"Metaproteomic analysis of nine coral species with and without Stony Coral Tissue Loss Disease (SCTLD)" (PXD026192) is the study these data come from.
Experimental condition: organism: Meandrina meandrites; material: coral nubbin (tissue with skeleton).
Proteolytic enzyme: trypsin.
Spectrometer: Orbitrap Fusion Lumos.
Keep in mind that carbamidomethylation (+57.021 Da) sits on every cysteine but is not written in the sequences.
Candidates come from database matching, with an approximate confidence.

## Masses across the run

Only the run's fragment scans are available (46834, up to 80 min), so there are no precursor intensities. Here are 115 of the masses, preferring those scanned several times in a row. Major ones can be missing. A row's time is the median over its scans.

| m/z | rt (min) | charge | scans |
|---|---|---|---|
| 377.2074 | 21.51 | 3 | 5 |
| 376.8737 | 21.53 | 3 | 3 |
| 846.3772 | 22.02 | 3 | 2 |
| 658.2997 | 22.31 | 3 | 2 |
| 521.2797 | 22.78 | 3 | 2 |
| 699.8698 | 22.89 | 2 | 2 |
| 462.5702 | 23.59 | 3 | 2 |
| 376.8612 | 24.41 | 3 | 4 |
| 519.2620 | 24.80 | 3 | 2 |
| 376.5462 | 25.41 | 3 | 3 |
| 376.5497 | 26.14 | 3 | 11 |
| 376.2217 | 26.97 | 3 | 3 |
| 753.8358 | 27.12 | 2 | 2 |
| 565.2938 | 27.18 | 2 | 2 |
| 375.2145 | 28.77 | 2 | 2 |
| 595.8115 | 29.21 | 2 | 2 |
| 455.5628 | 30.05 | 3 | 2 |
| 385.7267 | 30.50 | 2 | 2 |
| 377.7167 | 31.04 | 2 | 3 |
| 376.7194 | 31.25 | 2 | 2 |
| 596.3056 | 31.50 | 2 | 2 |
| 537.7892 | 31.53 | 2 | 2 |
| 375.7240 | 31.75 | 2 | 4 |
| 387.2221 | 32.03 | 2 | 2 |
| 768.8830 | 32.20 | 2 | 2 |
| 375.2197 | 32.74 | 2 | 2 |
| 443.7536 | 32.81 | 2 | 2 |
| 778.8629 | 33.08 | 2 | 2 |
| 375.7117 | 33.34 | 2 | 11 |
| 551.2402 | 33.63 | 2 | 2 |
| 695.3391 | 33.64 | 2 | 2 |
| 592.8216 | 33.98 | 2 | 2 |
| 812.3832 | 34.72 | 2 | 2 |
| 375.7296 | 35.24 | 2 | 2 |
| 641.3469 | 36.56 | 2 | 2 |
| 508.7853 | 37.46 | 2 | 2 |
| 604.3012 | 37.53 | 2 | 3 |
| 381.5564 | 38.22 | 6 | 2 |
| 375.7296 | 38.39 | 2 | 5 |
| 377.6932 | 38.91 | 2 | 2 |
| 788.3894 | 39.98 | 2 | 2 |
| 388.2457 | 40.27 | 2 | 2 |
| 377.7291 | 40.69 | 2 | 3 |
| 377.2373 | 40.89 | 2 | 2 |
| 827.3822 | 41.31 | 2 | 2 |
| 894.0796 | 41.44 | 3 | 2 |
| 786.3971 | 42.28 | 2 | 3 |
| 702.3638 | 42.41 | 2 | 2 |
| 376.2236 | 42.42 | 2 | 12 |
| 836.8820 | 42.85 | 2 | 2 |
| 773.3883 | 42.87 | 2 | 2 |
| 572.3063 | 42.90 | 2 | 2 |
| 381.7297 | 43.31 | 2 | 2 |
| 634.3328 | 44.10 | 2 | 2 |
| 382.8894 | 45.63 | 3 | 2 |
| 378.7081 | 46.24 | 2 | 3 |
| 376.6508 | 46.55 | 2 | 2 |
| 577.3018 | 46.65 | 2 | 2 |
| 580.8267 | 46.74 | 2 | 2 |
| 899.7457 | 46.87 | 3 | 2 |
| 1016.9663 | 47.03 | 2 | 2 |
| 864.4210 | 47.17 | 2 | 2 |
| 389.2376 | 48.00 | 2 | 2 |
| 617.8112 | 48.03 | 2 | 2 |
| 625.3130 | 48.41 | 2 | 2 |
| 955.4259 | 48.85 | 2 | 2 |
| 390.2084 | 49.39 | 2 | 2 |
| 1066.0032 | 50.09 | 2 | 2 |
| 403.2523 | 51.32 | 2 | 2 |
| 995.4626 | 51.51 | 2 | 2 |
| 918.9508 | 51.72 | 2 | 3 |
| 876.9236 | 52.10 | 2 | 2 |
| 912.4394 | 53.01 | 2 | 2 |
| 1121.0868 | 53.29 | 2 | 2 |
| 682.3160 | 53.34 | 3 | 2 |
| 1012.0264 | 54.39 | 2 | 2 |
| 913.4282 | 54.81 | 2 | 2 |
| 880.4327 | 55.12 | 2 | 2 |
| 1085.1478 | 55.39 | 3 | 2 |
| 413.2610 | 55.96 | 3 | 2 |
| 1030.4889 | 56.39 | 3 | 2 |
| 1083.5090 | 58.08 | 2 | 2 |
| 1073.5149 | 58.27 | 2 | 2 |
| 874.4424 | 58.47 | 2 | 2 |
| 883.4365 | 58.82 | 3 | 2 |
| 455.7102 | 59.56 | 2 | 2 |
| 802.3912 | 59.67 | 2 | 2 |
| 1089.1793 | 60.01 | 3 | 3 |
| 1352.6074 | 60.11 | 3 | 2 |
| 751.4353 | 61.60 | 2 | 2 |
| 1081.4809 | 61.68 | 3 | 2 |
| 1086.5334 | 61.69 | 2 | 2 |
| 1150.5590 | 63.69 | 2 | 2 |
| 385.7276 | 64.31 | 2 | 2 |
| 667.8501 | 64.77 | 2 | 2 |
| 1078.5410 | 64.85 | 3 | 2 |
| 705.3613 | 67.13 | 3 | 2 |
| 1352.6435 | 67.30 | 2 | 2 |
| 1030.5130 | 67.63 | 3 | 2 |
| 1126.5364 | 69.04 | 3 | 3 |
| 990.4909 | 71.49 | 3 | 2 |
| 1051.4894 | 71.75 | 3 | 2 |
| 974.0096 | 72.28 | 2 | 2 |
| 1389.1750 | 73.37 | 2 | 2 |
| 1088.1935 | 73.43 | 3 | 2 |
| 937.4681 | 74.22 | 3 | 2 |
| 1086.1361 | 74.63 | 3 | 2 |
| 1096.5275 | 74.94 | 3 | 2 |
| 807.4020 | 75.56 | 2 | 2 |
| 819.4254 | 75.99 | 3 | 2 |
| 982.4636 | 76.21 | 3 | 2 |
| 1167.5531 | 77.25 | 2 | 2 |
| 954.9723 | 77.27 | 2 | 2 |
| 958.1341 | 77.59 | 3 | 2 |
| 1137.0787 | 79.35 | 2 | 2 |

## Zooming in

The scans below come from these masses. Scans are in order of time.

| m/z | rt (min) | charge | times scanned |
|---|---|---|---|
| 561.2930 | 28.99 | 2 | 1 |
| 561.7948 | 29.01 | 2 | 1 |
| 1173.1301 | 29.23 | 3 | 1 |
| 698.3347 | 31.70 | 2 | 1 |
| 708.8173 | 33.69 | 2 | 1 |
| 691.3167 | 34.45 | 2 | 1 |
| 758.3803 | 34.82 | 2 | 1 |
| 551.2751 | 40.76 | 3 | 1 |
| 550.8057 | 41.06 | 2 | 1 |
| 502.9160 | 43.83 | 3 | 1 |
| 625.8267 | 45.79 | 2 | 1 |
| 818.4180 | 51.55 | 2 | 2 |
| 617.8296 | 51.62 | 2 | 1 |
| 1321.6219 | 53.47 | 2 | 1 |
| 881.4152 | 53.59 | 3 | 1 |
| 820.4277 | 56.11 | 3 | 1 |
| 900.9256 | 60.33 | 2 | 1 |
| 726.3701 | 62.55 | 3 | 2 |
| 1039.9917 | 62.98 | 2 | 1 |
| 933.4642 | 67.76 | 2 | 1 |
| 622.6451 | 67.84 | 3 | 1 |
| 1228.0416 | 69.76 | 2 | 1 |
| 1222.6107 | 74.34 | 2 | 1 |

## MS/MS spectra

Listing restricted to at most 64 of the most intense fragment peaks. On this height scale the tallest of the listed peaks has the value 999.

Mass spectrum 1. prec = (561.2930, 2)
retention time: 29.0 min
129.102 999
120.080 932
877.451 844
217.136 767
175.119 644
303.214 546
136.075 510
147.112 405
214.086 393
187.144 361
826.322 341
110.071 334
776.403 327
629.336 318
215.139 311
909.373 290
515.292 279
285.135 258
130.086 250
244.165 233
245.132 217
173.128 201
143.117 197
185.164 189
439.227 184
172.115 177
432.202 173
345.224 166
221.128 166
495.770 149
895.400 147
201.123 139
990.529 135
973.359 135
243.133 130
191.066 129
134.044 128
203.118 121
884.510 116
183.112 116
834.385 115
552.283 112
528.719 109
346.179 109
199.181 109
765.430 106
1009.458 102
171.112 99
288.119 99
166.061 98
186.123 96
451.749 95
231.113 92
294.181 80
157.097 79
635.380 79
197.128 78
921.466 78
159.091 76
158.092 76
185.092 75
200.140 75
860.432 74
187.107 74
Matched peaks:
| m/z | ion |
|---|---|
| 120.08 | imm. F |
| 158.09 | y1-NH3 |
| 175.12 | y1 |
| 217.14 | a2 |
| 245.13 | b2 |
| 303.21 | y2 |
| 346.18 | b3 |
| 439.23 | y7++ |
| 495.77 | y8++ |
| 515.29 | y4 |
| 552.28 | parent-H2O++ |
| 629.34 | y5 |
| 776.40 | y6 |
| 860.43 | y7-NH3 |
| 877.45 | y7 |
| 990.53 | y8 |
Best match: MLTFNPDKR
P(correct): 0.98

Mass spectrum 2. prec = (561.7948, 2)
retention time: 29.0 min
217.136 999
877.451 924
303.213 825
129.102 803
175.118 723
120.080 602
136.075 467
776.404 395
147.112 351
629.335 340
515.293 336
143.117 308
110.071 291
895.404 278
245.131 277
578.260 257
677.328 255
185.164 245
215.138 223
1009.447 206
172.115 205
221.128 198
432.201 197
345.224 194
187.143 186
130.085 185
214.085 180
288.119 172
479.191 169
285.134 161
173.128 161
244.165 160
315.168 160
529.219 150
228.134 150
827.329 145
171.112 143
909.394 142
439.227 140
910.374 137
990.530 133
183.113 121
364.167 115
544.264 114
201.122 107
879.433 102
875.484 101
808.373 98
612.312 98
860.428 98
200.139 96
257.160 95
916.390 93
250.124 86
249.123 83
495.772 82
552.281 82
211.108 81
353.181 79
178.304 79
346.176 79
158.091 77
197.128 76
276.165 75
Matched peaks:
| m/z | ion |
|---|---|
| 120.08 | imm. F |
| 158.09 | y1-NH3 |
| 175.12 | y1 |
| 187.14 | LT-CO internal |
| 197.13 | LT-H2O internal |
| 215.14 | LT internal |
| 217.14 | a2 |
| 221.13 | TF-CO internal |
| 245.13 | b2 |
| 249.12 | TF internal |
| 303.21 | y2 |
| 315.17 | y5++ |
| 346.18 | b3 |
| 439.23 | y7++ |
| 495.77 | y8++ |
| 515.29 | y4 |
| 552.28 | parent-H2O++ |
| 612.31 | y5-NH3 |
| 629.34 | y5 |
| 776.40 | y6 |
| 860.43 | y7-NH3 |
| 877.45 | y7 |
| 990.53 | y8 |
Best match: MLTFNPDKR selected as M+1
P(correct): 0.99

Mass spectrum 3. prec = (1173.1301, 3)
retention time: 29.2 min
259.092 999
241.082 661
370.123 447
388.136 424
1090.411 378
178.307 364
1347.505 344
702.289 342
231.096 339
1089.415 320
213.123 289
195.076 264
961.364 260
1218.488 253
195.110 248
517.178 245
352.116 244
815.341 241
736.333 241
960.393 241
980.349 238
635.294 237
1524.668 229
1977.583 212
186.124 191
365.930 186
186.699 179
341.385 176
Matched peaks: none
Best match: no peptide assigned

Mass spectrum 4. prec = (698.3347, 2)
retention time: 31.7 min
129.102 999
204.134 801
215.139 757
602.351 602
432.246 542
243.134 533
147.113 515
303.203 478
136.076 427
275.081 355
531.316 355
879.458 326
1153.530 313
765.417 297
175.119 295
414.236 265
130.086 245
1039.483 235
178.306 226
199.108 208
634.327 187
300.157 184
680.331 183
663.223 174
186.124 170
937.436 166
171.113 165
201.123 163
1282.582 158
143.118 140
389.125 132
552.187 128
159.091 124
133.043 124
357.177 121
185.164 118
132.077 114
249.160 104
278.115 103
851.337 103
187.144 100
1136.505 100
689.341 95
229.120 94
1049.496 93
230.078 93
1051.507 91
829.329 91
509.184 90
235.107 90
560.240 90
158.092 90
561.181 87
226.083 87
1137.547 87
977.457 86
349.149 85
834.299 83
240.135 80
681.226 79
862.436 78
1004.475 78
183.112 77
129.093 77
Matched peaks:
| m/z | ion |
|---|---|
| 129.10 | y1-H2O |
| 130.09 | y1-NH3 |
| 133.04 | imm. C(cam) |
| 136.08 | imm. Y |
| 143.12 | AV-CO internal |
| 147.11 | y1 |
| 171.11 | AV internal |
| 186.12 | y2-H2O |
| 201.12 | VE-CO internal |
| 204.13 | y2 |
| 215.14 | a2 |
| 229.12 | VE internal |
| 235.11 | YA internal |
| 243.13 | b2 |
| 275.08 | NC internal |
| 278.12 | NY internal |
| 300.16 | AVE internal |
| 303.20 | y3 |
| 349.15 | NYA internal |
| 357.18 | b3 |
| 389.13 | NCN internal |
| 414.24 | y4-H2O |
| 432.25 | y4 |
| 509.18 | CNYA internal |
| 531.32 | y5 |
| 552.19 | NCNY internal |
| 602.35 | y6 |
| 765.42 | y7 |
| 862.44 | y8-NH3 |
| 879.46 | y8 |
| 1039.48 | y9 |
| 1136.51 | y10-NH3 |
| 1153.53 | y10 |
| 1282.58 | y11 |
Best match: LENCNYAVEVGK
P(correct): 0.99

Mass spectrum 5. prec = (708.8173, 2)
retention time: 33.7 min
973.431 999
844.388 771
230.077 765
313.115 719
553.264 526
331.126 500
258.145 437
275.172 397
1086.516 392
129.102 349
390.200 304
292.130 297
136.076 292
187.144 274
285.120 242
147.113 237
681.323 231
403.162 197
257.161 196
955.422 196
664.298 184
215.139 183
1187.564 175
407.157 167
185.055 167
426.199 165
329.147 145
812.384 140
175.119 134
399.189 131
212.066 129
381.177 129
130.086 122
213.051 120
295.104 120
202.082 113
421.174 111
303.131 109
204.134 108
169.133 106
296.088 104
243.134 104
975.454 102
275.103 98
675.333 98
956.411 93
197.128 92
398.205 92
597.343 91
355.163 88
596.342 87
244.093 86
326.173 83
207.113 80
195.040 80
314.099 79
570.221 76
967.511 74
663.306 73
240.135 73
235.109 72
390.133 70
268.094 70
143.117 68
Matched peaks: none
Best match: no peptide assigned

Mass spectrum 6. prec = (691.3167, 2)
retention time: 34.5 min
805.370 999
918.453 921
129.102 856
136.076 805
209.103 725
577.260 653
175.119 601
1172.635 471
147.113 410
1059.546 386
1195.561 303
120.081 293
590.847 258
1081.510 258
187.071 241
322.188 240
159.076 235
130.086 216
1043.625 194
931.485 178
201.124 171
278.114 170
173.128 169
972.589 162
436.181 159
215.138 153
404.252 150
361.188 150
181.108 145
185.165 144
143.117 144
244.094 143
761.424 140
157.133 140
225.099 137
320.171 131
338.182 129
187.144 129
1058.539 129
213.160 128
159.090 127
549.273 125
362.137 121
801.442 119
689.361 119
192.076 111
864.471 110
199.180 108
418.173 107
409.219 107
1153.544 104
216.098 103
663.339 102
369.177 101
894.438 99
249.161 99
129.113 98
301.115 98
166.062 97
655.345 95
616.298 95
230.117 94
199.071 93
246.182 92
Matched peaks:
| m/z | ion |
|---|---|
| 129.11 | imm. R |
| 136.08 | imm. Y |
| 159.08 | a2 |
| 175.12 | y1 |
| 187.07 | b2 |
| 216.10 | a3 |
| 244.09 | b3 |
| 278.11 | GGY internal |
| 301.12 | b4 |
| 361.19 | y3 |
| 577.26 | b6 |
| 805.37 | b8 |
| 918.45 | y8 |
| 1081.51 | y9 |
| 1195.56 | y11 |
Best match: GEGGYLIN(+0.98)SEGER
P(correct): 0.98

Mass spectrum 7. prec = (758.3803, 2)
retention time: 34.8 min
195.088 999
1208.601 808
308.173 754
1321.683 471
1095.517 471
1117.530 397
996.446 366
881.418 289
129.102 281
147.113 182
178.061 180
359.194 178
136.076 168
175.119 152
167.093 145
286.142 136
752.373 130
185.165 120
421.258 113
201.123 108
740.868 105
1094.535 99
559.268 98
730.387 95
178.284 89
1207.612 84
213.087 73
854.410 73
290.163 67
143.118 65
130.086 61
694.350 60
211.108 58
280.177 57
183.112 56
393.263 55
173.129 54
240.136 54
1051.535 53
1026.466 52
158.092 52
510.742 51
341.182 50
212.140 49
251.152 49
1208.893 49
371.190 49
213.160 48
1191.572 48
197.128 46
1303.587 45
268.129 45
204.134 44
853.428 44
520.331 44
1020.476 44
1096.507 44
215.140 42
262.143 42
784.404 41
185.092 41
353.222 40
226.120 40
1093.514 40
Matched peaks:
| m/z | ion |
|---|---|
| 158.09 | y1-NH3 |
| 167.09 | a2 |
| 175.12 | y1 |
| 185.17 | IV-CO internal |
| 195.09 | b2 |
| 213.16 | IV internal |
| 251.15 | HI internal |
| 280.18 | a3 |
| 290.16 | b3-H2O |
| 308.17 | b3 |
| 393.26 | a4 |
| 421.26 | b4 |
| 520.33 | b5 |
| 752.37 | y6 |
| 881.42 | y7 |
| 996.45 | y8 |
| 1095.52 | y9 |
| 1191.57 | y10-NH3 |
| 1208.60 | y10 |
| 1321.68 | y11 |
Best match: GHIIVDEFQNTSR
P(correct): 0.99

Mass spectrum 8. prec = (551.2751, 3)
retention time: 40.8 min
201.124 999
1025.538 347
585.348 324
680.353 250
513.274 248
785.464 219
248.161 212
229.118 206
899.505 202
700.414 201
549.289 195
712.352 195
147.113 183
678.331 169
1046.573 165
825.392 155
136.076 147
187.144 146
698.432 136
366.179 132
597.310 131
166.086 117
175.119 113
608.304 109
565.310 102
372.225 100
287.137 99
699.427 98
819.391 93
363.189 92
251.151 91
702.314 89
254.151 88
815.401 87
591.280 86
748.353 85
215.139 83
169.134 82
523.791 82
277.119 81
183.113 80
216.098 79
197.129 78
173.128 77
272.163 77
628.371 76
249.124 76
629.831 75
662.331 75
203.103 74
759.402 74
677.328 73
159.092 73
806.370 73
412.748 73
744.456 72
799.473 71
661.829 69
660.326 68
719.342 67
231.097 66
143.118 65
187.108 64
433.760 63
Matched peaks:
| m/z | ion |
|---|---|
| 147.11 | y1 |
| 201.12 | a2 |
| 229.12 | b2 |
| 372.23 | y3 |
| 523.79 | y9++ |
| 565.31 | y10-CH4SO++ |
| 585.35 | y5 |
| 597.31 | y10++ |
| 629.83 | y11-CH4SO++ |
| 661.83 | y11++ |
| 662.33 | y11++ 13C |
| 680.35 | y12-CH4SO++ |
| 698.43 | y6 |
| 712.35 | y12++ |
| 785.46 | y7 |
| 899.51 | y8 |
| 1046.57 | y9 |
Best match: DLTEM(+15.99)FNSLGRPQK
P(correct): 0.99

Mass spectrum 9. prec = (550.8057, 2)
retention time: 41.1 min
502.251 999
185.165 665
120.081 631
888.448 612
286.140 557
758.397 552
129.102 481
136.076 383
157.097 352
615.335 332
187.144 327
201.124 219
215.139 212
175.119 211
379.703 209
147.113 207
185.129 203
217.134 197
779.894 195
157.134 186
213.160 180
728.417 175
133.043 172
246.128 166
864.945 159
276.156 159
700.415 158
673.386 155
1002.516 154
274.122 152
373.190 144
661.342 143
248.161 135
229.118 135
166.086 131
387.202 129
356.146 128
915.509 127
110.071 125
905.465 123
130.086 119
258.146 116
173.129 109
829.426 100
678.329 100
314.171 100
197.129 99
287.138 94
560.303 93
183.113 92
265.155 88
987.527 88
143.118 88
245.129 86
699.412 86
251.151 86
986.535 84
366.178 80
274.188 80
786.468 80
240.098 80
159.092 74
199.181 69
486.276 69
Matched peaks:
| m/z | ion |
|---|---|
| 129.10 | y1-H2O |
| 130.09 | y1-NH3 |
| 133.04 | imm. C(cam) |
| 147.11 | y1 |
| 185.17 | a2 |
| 213.16 | b2 |
| 258.15 | y2-H2O |
| 276.16 | y2 |
| 356.15 | PEE internal |
| 373.19 | b3 |
| 486.28 | b4 |
| 502.25 | y4 |
| 615.34 | y5 |
| 728.42 | y6 |
| 888.45 | y7 |
| 987.53 | y8 |
Best match: LVCLLPEEK
P(correct): 0.99

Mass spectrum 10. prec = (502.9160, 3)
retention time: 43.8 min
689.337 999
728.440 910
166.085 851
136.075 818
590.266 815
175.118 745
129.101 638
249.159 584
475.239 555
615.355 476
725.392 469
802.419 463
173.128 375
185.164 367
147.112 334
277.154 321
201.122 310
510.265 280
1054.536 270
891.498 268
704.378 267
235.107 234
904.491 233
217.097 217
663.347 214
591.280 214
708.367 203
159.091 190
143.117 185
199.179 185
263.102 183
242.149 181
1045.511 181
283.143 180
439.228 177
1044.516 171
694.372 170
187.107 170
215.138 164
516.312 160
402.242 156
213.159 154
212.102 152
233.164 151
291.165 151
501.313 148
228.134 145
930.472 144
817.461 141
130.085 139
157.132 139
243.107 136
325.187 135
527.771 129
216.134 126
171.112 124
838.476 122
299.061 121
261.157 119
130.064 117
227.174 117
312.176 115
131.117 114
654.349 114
Matched peaks:
| m/z | ion |
|---|---|
| 136.08 | imm. Y |
| 175.12 | y1 |
| 235.11 | a2 |
| 263.10 | b2 |
| 312.18 | y2 |
| 475.24 | y3 |
| 590.27 | y4 |
| 689.34 | y5 |
| 802.42 | y6 |
| 930.47 | y7 |
| 1044.52 | y8 |
| 1045.51 | y8 13C |
Best match: FN(+0.98)SLNQLVDYHR
P(correct): 0.95

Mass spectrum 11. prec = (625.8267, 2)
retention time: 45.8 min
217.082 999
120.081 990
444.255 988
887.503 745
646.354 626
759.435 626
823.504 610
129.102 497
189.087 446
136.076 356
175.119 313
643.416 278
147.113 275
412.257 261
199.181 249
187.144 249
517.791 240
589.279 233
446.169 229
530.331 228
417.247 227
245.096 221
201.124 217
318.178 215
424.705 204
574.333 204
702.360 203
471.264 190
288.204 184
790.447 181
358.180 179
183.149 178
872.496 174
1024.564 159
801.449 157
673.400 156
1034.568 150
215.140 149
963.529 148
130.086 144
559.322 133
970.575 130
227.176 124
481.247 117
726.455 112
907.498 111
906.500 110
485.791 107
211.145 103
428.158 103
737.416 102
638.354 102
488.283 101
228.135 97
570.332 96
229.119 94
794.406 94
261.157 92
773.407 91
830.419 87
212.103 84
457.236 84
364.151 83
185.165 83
Matched peaks:
| m/z | ion |
|---|---|
| 120.08 | imm. F |
| 129.10 | y1-H2O |
| 130.09 | y1-NH3 |
| 147.11 | y1 |
| 189.09 | a2 |
| 199.18 | IL-CO internal |
| 217.08 | b2 |
| 227.18 | IL internal |
| 245.10 | PM(+15.99) internal |
| 261.16 | y2 |
| 318.18 | y3 |
| 358.18 | PM(+15.99)I internal |
| 364.15 | b3 |
| 412.26 | y8-CH4SO++ |
| 417.25 | y4 |
| 444.26 | y8++ |
| 471.26 | PM(+15.99)IL internal |
| 485.79 | y9-CH4SO++ |
| 517.79 | y9++ |
| 530.33 | y5 |
| 570.33 | PM(+15.99)ILV internal |
| 643.42 | y6 |
| 726.46 | y7-CH4SO |
| 790.45 | y7 |
| 823.50 | y8-CH4SO |
| 887.50 | y8 |
| 970.58 | y9-CH4SO |
| 1034.57 | y9 |
Best match: SEFPM(+15.99)ILVGNK
P(correct): 0.99
Another precursor seems to contribute: DGNGFISAAELR, 2+, precursor 625.31. Ions: y1 175.12, y2 288.20, y4 488.28, y5 559.32, y6 646.35, y7 759.44, y8 906.50, y9 963.53

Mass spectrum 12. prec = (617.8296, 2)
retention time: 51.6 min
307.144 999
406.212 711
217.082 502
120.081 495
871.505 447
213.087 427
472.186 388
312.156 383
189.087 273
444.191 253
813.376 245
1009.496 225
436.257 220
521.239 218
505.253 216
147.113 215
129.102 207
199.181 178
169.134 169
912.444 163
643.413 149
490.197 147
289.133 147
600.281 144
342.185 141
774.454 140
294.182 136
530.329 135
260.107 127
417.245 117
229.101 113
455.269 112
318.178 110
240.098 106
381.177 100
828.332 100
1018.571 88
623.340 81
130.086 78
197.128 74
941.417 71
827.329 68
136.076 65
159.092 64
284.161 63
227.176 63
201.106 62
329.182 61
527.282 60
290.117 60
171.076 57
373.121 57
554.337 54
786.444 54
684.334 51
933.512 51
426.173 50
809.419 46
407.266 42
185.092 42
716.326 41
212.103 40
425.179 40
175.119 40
Compared with scan 11, the neutral mass is about 15.99 Da lighter. Shared peaks include that scan's b2, y1, y3, y4, y5 and y6. Shifted by that mass, divided by the ion's charge: that scan's y7 to 774.45, y8 to 871.51, y8++ to 436.26, y9 to 1018.57.
Matched peaks:
| m/z | ion |
|---|---|
| 120.08 | imm. F |
| 129.10 | y1-H2O |
| 130.09 | y1-NH3 |
| 147.11 | y1 |
| 189.09 | a2 |
| 217.08 | b2 |
| 318.18 | y3 |
| 342.19 | PMI internal |
| 417.25 | y4 |
| 436.26 | y8++ |
| 455.27 | PMIL internal |
| 530.33 | y5 |
| 554.34 | PMILV internal |
| 643.41 | y6 |
| 774.45 | y7 |
| 871.51 | y8 |
| 1018.57 | y9 |
Best match: SEFPMILVGNK
P(correct): 0.99

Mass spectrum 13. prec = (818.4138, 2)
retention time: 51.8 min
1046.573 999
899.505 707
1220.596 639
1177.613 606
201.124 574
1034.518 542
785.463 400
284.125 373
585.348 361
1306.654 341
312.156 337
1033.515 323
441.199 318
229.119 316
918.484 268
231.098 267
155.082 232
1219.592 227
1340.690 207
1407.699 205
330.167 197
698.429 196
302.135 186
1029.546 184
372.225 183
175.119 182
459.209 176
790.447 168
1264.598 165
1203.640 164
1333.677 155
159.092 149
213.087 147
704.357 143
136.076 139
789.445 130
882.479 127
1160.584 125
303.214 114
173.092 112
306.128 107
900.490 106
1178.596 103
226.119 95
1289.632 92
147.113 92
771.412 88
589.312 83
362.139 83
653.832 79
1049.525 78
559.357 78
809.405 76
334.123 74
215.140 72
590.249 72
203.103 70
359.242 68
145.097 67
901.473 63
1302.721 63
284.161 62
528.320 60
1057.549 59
Relative to scan 8, the neutral mass is about 15.99 Da lighter. Recurring here: that scan's b2, y1, y3, y5, y6, y7, y8 and y9. Moved by the same mass, divided by the ion's charge: that scan's y10++ to 589.31, y11++ to 653.83, y12++ to 704.36.
Matched peaks:
| m/z | ion |
|---|---|
| 147.11 | y1 |
| 201.12 | a2 |
| 203.10 | TE-CO internal |
| 213.09 | TE-H2O internal |
| 215.14 | LT internal |
| 226.12 | PQ internal |
| 229.12 | b2 |
| 231.10 | TE internal |
| 312.16 | b3-H2O |
| 330.17 | b3 |
| 362.14 | TEM internal |
| 372.23 | y3 |
| 441.20 | b4-H2O |
| 459.21 | b4 |
| 528.32 | y4 |
| 585.35 | y5 |
| 589.31 | y10++ |
| 590.25 | b5 |
| 653.83 | y11++ |
| 698.43 | y6 |
| 704.36 | y12++ |
| 785.46 | y7 |
| 809.41 | parent-H2O++ |
| 882.48 | y8-NH3 |
| 899.51 | y8 |
| 1029.55 | y9-NH3 |
| 1046.57 | y9 |
| 1160.58 | y10-NH3 |
| 1177.61 | y10 |
| 1264.60 | b11 |
| 1289.63 | y11-NH3 |
| 1306.65 | y11 |
| 1407.70 | y12 |
Best match: DLTEMFNSLGRPQK
P(correct): 0.99

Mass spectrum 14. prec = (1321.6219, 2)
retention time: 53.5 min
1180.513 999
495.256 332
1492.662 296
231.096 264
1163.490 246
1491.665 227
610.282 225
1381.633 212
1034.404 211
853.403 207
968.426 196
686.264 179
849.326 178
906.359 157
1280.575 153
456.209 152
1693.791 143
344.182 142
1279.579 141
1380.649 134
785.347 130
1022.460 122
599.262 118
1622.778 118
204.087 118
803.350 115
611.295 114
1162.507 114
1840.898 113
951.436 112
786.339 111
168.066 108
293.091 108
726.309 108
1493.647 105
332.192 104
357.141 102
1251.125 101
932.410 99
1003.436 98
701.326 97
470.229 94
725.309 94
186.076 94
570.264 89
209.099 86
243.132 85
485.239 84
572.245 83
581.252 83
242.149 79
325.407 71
Matched peaks:
| m/z | ion |
|---|---|
| 231.10 | b2 |
| 243.13 | EL internal |
| 332.19 | y3 |
| 344.18 | b3 |
| 456.21 | PDDK internal |
| 495.26 | y4 |
| 599.26 | b6-H2O |
| 610.28 | y5 |
| 686.26 | PDDKDD internal |
| 725.31 | y6 |
| 726.31 | y6 13C |
| 785.35 | b7-H2O |
| 803.35 | b7 |
| 853.40 | y7 |
| 932.41 | b8-H2O |
| 968.43 | y8 |
| 1003.44 | b9-H2O |
| 1162.51 | y10-H2O |
| 1163.49 | y10-NH3 |
| 1180.51 | y10 |
| 1279.58 | y11 |
| 1280.58 | y11 13C |
Best match: TELESGWFAIQ(+0.98)VVPDDKDDYGQK selected as M+1
P(correct): 0.70
Also possible: TELESGWFAIQVVPDDKDDYGQK selected as M+2 0.15
The extra dalton could be deamidation or an isotope peak.

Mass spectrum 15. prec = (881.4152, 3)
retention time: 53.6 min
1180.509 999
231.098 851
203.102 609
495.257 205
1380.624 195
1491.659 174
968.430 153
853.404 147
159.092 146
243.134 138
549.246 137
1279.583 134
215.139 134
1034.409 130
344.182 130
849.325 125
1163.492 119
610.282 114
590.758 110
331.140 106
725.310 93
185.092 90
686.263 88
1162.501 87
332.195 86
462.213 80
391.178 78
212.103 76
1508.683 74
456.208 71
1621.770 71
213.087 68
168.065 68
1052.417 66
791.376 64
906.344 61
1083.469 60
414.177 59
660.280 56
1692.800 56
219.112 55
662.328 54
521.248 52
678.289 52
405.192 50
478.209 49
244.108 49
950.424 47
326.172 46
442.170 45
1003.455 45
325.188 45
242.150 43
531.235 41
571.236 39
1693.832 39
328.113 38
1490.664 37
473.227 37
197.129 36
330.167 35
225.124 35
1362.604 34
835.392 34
Matched peaks:
| m/z | ion |
|---|---|
| 159.09 | imm. W |
| 197.13 | VP internal |
| 203.10 | a2 |
| 213.09 | b2-H2O |
| 215.14 | EL-CO internal |
| 219.11 | FA internal |
| 225.12 | EL-H2O internal |
| 231.10 | b2 |
| 243.13 | EL internal |
| 244.11 | GW internal |
| 326.17 | b3-H2O |
| 328.11 | PDD internal |
| 330.17 | LES internal |
| 331.14 | SGW internal |
| 332.20 | y3 |
| 344.18 | b3 |
| 391.18 | GWF internal |
| 405.19 | WFA internal |
| 456.21 | PDDK internal |
| 462.21 | GWFA internal |
| 473.23 | b4 |
| 478.21 | SGWF internal |
| 495.26 | y4 |
| 571.24 | PDDKD internal |
| 590.76 | y10++ |
| 610.28 | y5 |
| 686.26 | PDDKDD internal |
| 725.31 | y6 |
| 835.39 | y7-H2O |
| 853.40 | y7 |
| 950.42 | b8 |
| 968.43 | y8 |
| 1003.46 | b9-H2O |
| 1083.47 | y9 |
| 1162.50 | y10-H2O |
| 1163.49 | y10-NH3 |
| 1180.51 | y10 |
| 1279.58 | y11 |
| 1490.66 | y13-NH3 |
| 1491.66 | y13-NH3 13C |
Best match: TELESGWFAIQ(+0.98)VVPDDKDDYGQK selected as M+1
P(correct): 0.80
Also possible: TELESGWFAIQVVPDDKDDYGQK selected as M+2 0.05
The extra dalton could be deamidation or an isotope peak.

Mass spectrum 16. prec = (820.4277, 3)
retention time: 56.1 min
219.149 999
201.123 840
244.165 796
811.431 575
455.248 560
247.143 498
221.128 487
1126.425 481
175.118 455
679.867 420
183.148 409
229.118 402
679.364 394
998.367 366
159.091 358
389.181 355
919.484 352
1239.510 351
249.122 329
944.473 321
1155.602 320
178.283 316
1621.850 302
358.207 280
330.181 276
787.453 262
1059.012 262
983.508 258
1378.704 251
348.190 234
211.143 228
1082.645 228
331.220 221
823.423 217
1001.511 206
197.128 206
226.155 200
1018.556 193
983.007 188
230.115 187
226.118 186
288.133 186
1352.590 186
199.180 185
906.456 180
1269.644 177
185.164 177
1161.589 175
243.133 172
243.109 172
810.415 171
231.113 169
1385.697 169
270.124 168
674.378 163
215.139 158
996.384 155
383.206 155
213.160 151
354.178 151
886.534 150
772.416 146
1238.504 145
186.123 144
Matched peaks:
| m/z | ion |
|---|---|
| 219.15 | a2 |
| 226.16 | y2-H2O |
| 244.17 | y2 |
| 247.14 | b2 |
| 330.18 | b3-H2O |
| 348.19 | b3 |
| 354.18 | PQQ internal |
| 358.21 | y3 |
| 772.42 | y7 |
| 811.43 | y14++ |
| 919.48 | y8 |
| 983.01 | y17++ |
| 983.51 | y17++ 13C |
| 1001.51 | y9-NH3 |
| 1018.56 | y9 |
| 1155.60 | y10 |
| 1621.85 | y14 |
Best match: VFTFTQNPQQLHVFETAINPK
P(correct): 0.99

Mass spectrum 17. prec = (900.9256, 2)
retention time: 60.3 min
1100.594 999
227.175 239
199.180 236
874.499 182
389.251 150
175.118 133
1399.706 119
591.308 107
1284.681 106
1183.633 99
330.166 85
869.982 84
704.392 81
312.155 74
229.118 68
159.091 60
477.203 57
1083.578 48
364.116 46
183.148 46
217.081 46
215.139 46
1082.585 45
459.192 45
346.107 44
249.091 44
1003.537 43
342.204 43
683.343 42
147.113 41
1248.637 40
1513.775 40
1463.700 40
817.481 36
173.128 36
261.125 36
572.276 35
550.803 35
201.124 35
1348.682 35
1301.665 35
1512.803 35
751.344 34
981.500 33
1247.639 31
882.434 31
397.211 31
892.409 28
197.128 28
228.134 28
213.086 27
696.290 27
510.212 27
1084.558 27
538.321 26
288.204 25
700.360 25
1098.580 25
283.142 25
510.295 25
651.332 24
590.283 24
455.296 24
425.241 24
Matched peaks: none
Best match: not identified

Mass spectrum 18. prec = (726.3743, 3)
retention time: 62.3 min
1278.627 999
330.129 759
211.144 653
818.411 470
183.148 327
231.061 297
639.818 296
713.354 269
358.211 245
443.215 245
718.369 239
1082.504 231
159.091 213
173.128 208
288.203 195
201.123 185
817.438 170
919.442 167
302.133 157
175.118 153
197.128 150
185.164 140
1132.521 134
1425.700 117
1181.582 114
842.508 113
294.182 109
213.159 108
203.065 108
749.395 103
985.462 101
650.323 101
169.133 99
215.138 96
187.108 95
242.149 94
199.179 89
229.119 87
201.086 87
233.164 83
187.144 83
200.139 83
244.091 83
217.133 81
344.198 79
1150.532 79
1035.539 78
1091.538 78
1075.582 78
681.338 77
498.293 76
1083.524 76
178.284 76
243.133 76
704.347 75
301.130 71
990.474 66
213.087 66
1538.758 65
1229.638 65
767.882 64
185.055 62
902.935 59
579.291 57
Matched peaks:
| m/z | ion |
|---|---|
| 169.13 | VP-CO internal |
| 183.15 | PL-CO internal |
| 185.16 | VI-CO internal |
| 197.13 | VP internal |
| 203.07 | a2 |
| 211.14 | PL internal |
| 213.16 | VI internal |
| 231.06 | b2 |
| 294.18 | y2 |
| 302.13 | a3 |
| 330.13 | b3 |
| 344.20 | FPV internal |
| 358.21 | PLF internal |
| 443.22 | b4 |
| 639.82 | y10++ |
| 681.34 | y5 |
| 704.35 | y11-H2O++ |
| 713.35 | y11++ |
| 919.44 | y7 |
| 1082.50 | y8 |
| 1181.58 | y9 |
| 1278.63 | y10 |
| 1425.70 | y11 |
| 1538.76 | y12 |
Best match: DDVIVPLFPVYTHQQMFK
P(correct): 0.99

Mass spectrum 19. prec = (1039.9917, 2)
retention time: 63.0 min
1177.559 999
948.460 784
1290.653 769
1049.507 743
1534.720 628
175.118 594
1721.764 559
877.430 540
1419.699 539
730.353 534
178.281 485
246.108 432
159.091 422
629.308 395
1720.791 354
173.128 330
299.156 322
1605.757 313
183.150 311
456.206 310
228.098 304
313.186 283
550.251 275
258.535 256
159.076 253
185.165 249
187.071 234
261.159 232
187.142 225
Matched peaks:
| m/z | ion |
|---|---|
| 159.08 | GT internal |
| 175.12 | y1 |
| 187.07 | DA internal |
| 228.10 | b3-H2O |
| 246.11 | b3 |
| 456.21 | b5-H2O |
| 629.31 | y5 |
| 730.35 | y6 |
| 877.43 | y7 |
| 948.46 | y8 |
| 1049.51 | y9 |
| 1177.56 | y10 |
| 1290.65 | y11 |
| 1419.70 | y12 |
| 1534.72 | y13 |
| 1605.76 | y14 |
| 1720.79 | y15 |
Best match: SGTIDAN(+0.98)ELQTAFTSFGYR
P(correct): 0.99

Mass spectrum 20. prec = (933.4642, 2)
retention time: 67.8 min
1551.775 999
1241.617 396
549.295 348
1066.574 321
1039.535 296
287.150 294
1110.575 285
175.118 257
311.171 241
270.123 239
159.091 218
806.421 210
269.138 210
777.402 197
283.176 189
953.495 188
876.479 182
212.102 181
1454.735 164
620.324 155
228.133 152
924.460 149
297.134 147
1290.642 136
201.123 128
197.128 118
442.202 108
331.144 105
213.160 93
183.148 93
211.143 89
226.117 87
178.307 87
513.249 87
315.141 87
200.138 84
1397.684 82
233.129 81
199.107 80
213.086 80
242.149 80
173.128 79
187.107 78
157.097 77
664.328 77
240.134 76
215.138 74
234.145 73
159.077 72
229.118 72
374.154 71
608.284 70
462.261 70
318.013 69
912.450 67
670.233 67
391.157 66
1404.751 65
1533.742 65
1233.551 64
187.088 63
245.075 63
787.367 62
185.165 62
Matched peaks:
| m/z | ion |
|---|---|
| 157.10 | GV internal |
| 159.09 | imm. W |
| 173.13 | SL-CO internal |
| 175.12 | y1 |
| 185.17 | VI-CO internal |
| 201.12 | SL internal |
| 212.10 | PGG internal |
| 213.16 | VI internal |
| 229.12 | ID internal |
| 287.15 | a2 |
| 297.13 | b2-H2O |
| 311.17 | PGGV internal |
| 315.14 | b2 |
| 462.26 | y4 |
| 513.25 | PGGVMA internal |
| 549.30 | y5 |
| 608.28 | b6-NH3 |
| 664.33 | y6 |
| 777.40 | y7 |
| 876.48 | y8 |
| 924.46 | parent-H2O++ |
| 1039.54 | y9 |
| 1110.58 | y10 |
| 1241.62 | y11 |
| 1397.68 | y13 |
| 1454.74 | y14 |
| 1533.74 | y15-H2O |
| 1551.78 | y15 |
Best match: QWPGGVMAYVIDSSLSR
P(correct): 0.99

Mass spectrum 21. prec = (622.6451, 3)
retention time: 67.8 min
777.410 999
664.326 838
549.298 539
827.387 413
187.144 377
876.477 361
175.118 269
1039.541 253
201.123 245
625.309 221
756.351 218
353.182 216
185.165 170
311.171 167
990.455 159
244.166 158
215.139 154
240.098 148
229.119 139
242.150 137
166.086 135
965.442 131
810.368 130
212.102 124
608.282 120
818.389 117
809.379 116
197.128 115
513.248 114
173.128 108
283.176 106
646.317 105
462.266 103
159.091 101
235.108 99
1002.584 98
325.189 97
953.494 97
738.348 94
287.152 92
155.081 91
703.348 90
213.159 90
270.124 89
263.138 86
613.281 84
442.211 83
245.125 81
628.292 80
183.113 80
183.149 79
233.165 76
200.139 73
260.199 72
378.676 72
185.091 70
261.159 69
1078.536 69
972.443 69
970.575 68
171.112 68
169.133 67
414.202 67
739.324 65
The same neutral mass as scan 20, in a different charge state and at about the same time. Shared peaks include scan 20's y1, y4, y5, y6, y7, y8 and y9.
Matched peaks:
| m/z | ion |
|---|---|
| 155.08 | PG internal |
| 159.09 | imm. W |
| 173.13 | SL-CO internal |
| 175.12 | y1 |
| 183.11 | SL-H2O internal |
| 185.17 | VI-CO internal |
| 201.12 | SL internal |
| 212.10 | PGG internal |
| 213.16 | VI internal |
| 229.12 | ID internal |
| 235.11 | AY internal |
| 245.13 | y2-NH3 |
| 263.14 | YV internal |
| 287.15 | a2 |
| 311.17 | PGGV internal |
| 442.21 | PGGVM internal |
| 462.27 | y4 |
| 513.25 | PGGVMA internal |
| 549.30 | y5 |
| 608.28 | b6-NH3 |
| 625.31 | b6 |
| 646.32 | y6-H2O |
| 664.33 | y6 |
| 739.32 | b7-NH3 |
| 756.35 | b7 |
| 777.41 | y7 |
| 809.38 | b8-H2O |
| 810.37 | b8-NH3 |
| 827.39 | b8 |
| 876.48 | y8 |
| 972.44 | b9-H2O |
| 990.46 | b9 |
| 1039.54 | y9 |
Best match: QWPGGVMAYVIDSSLSR
P(correct): 0.99

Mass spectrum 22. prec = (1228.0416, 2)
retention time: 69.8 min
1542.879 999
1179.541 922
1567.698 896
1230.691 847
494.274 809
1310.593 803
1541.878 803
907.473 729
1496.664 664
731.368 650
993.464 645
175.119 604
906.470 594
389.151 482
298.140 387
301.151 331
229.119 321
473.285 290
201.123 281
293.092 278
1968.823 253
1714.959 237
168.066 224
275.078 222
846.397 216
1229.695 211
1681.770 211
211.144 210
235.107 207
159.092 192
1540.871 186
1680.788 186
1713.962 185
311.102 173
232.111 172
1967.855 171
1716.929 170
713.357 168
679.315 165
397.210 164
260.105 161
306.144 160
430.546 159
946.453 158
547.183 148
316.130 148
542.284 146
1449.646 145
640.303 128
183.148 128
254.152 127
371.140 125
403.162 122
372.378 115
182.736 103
Matched peaks:
| m/z | ion |
|---|---|
| 159.09 | imm. W |
| 175.12 | y1 |
| 201.12 | a2 |
| 229.12 | b2 |
| 232.11 | CV-CO internal |
| 260.11 | CV internal |
| 371.14 | b3-H2O |
| 389.15 | b3 |
| 473.29 | y4 |
| 713.36 | y6-H2O |
| 731.37 | y6 |
| 846.40 | y7 |
| 993.46 | y8 |
| 1179.54 | y9 |
| 1310.59 | y10 |
| 1496.66 | y11 |
| 1567.70 | y12 |
| 1680.79 | y13 |
| 1967.86 | y16 |
Best match: VECVGDDIAWMWFDEEGQLR
P(correct): 0.99

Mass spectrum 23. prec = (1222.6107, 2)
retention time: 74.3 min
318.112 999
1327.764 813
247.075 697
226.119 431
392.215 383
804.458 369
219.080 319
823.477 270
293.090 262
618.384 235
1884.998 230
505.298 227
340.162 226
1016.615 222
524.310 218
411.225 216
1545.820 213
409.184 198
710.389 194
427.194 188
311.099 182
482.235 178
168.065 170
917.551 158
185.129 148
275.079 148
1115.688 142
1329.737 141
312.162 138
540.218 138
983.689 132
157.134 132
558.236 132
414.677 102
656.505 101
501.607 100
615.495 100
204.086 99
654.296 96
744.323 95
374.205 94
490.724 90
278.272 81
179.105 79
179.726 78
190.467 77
Matched peaks:
| m/z | ion |
|---|---|
| 340.16 | PQN internal |
| 374.21 | y4-H2O |
| 392.22 | y4 |
| 411.23 | PDVV internal |
| 427.19 | PQNS internal |
| 505.30 | y5 |
| 524.31 | PDVVI internal |
| 618.38 | y6 |
| 710.39 | PDVVIW internal |
| 804.46 | y7 |
| 917.55 | y8 |
| 1016.62 | y9 |
| 1115.69 | y10 |
| 1327.76 | y12 |
Best match: DISVEPQNSM(+15.99)PDVVIWLISGTK
P(correct): 0.85

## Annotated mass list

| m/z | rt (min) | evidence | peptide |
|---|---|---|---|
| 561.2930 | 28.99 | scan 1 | MLTFNPDKR |
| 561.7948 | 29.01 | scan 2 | MLTFNPDKR selected as M+1 |
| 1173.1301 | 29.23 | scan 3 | not assigned |
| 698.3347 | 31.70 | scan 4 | LENCNYAVEVGK |
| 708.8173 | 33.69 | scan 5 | not assigned |
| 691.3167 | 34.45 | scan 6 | GEGGYLIN(+0.98)SEGER |
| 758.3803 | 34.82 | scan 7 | GHIIVDEFQNTSR |
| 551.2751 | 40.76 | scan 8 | DLTEM(+15.99)FNSLGRPQK |
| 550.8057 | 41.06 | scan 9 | LVCLLPEEK |
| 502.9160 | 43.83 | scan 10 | FN(+0.98)SLNQLVDYHR |
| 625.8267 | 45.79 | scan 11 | SEFPM(+15.99)ILVGNK |
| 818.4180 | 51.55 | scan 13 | DLTEMFNSLGRPQK |
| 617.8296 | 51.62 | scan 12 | SEFPMILVGNK |
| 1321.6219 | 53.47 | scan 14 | TELESGWFAIQ(+0.98)VVPDDKDDYGQK selected as M+1 (uncertain) |
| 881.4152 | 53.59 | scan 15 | TELESGWFAIQ(+0.98)VVPDDKDDYGQK selected as M+1 (uncertain) |
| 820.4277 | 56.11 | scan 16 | VFTFTQNPQQLHVFETAINPK |
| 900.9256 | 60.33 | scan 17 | not assigned |
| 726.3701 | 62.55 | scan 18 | DDVIVPLFPVYTHQQMFK |
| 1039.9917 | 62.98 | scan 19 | SGTIDAN(+0.98)ELQTAFTSFGYR |
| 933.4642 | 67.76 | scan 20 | QWPGGVMAYVIDSSLSR |
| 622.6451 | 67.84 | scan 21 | QWPGGVMAYVIDSSLSR |
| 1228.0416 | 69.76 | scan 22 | VECVGDDIAWMWFDEEGQLR |
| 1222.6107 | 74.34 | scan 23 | DISVEPQNSM(+15.99)PDVVIWLISGTK |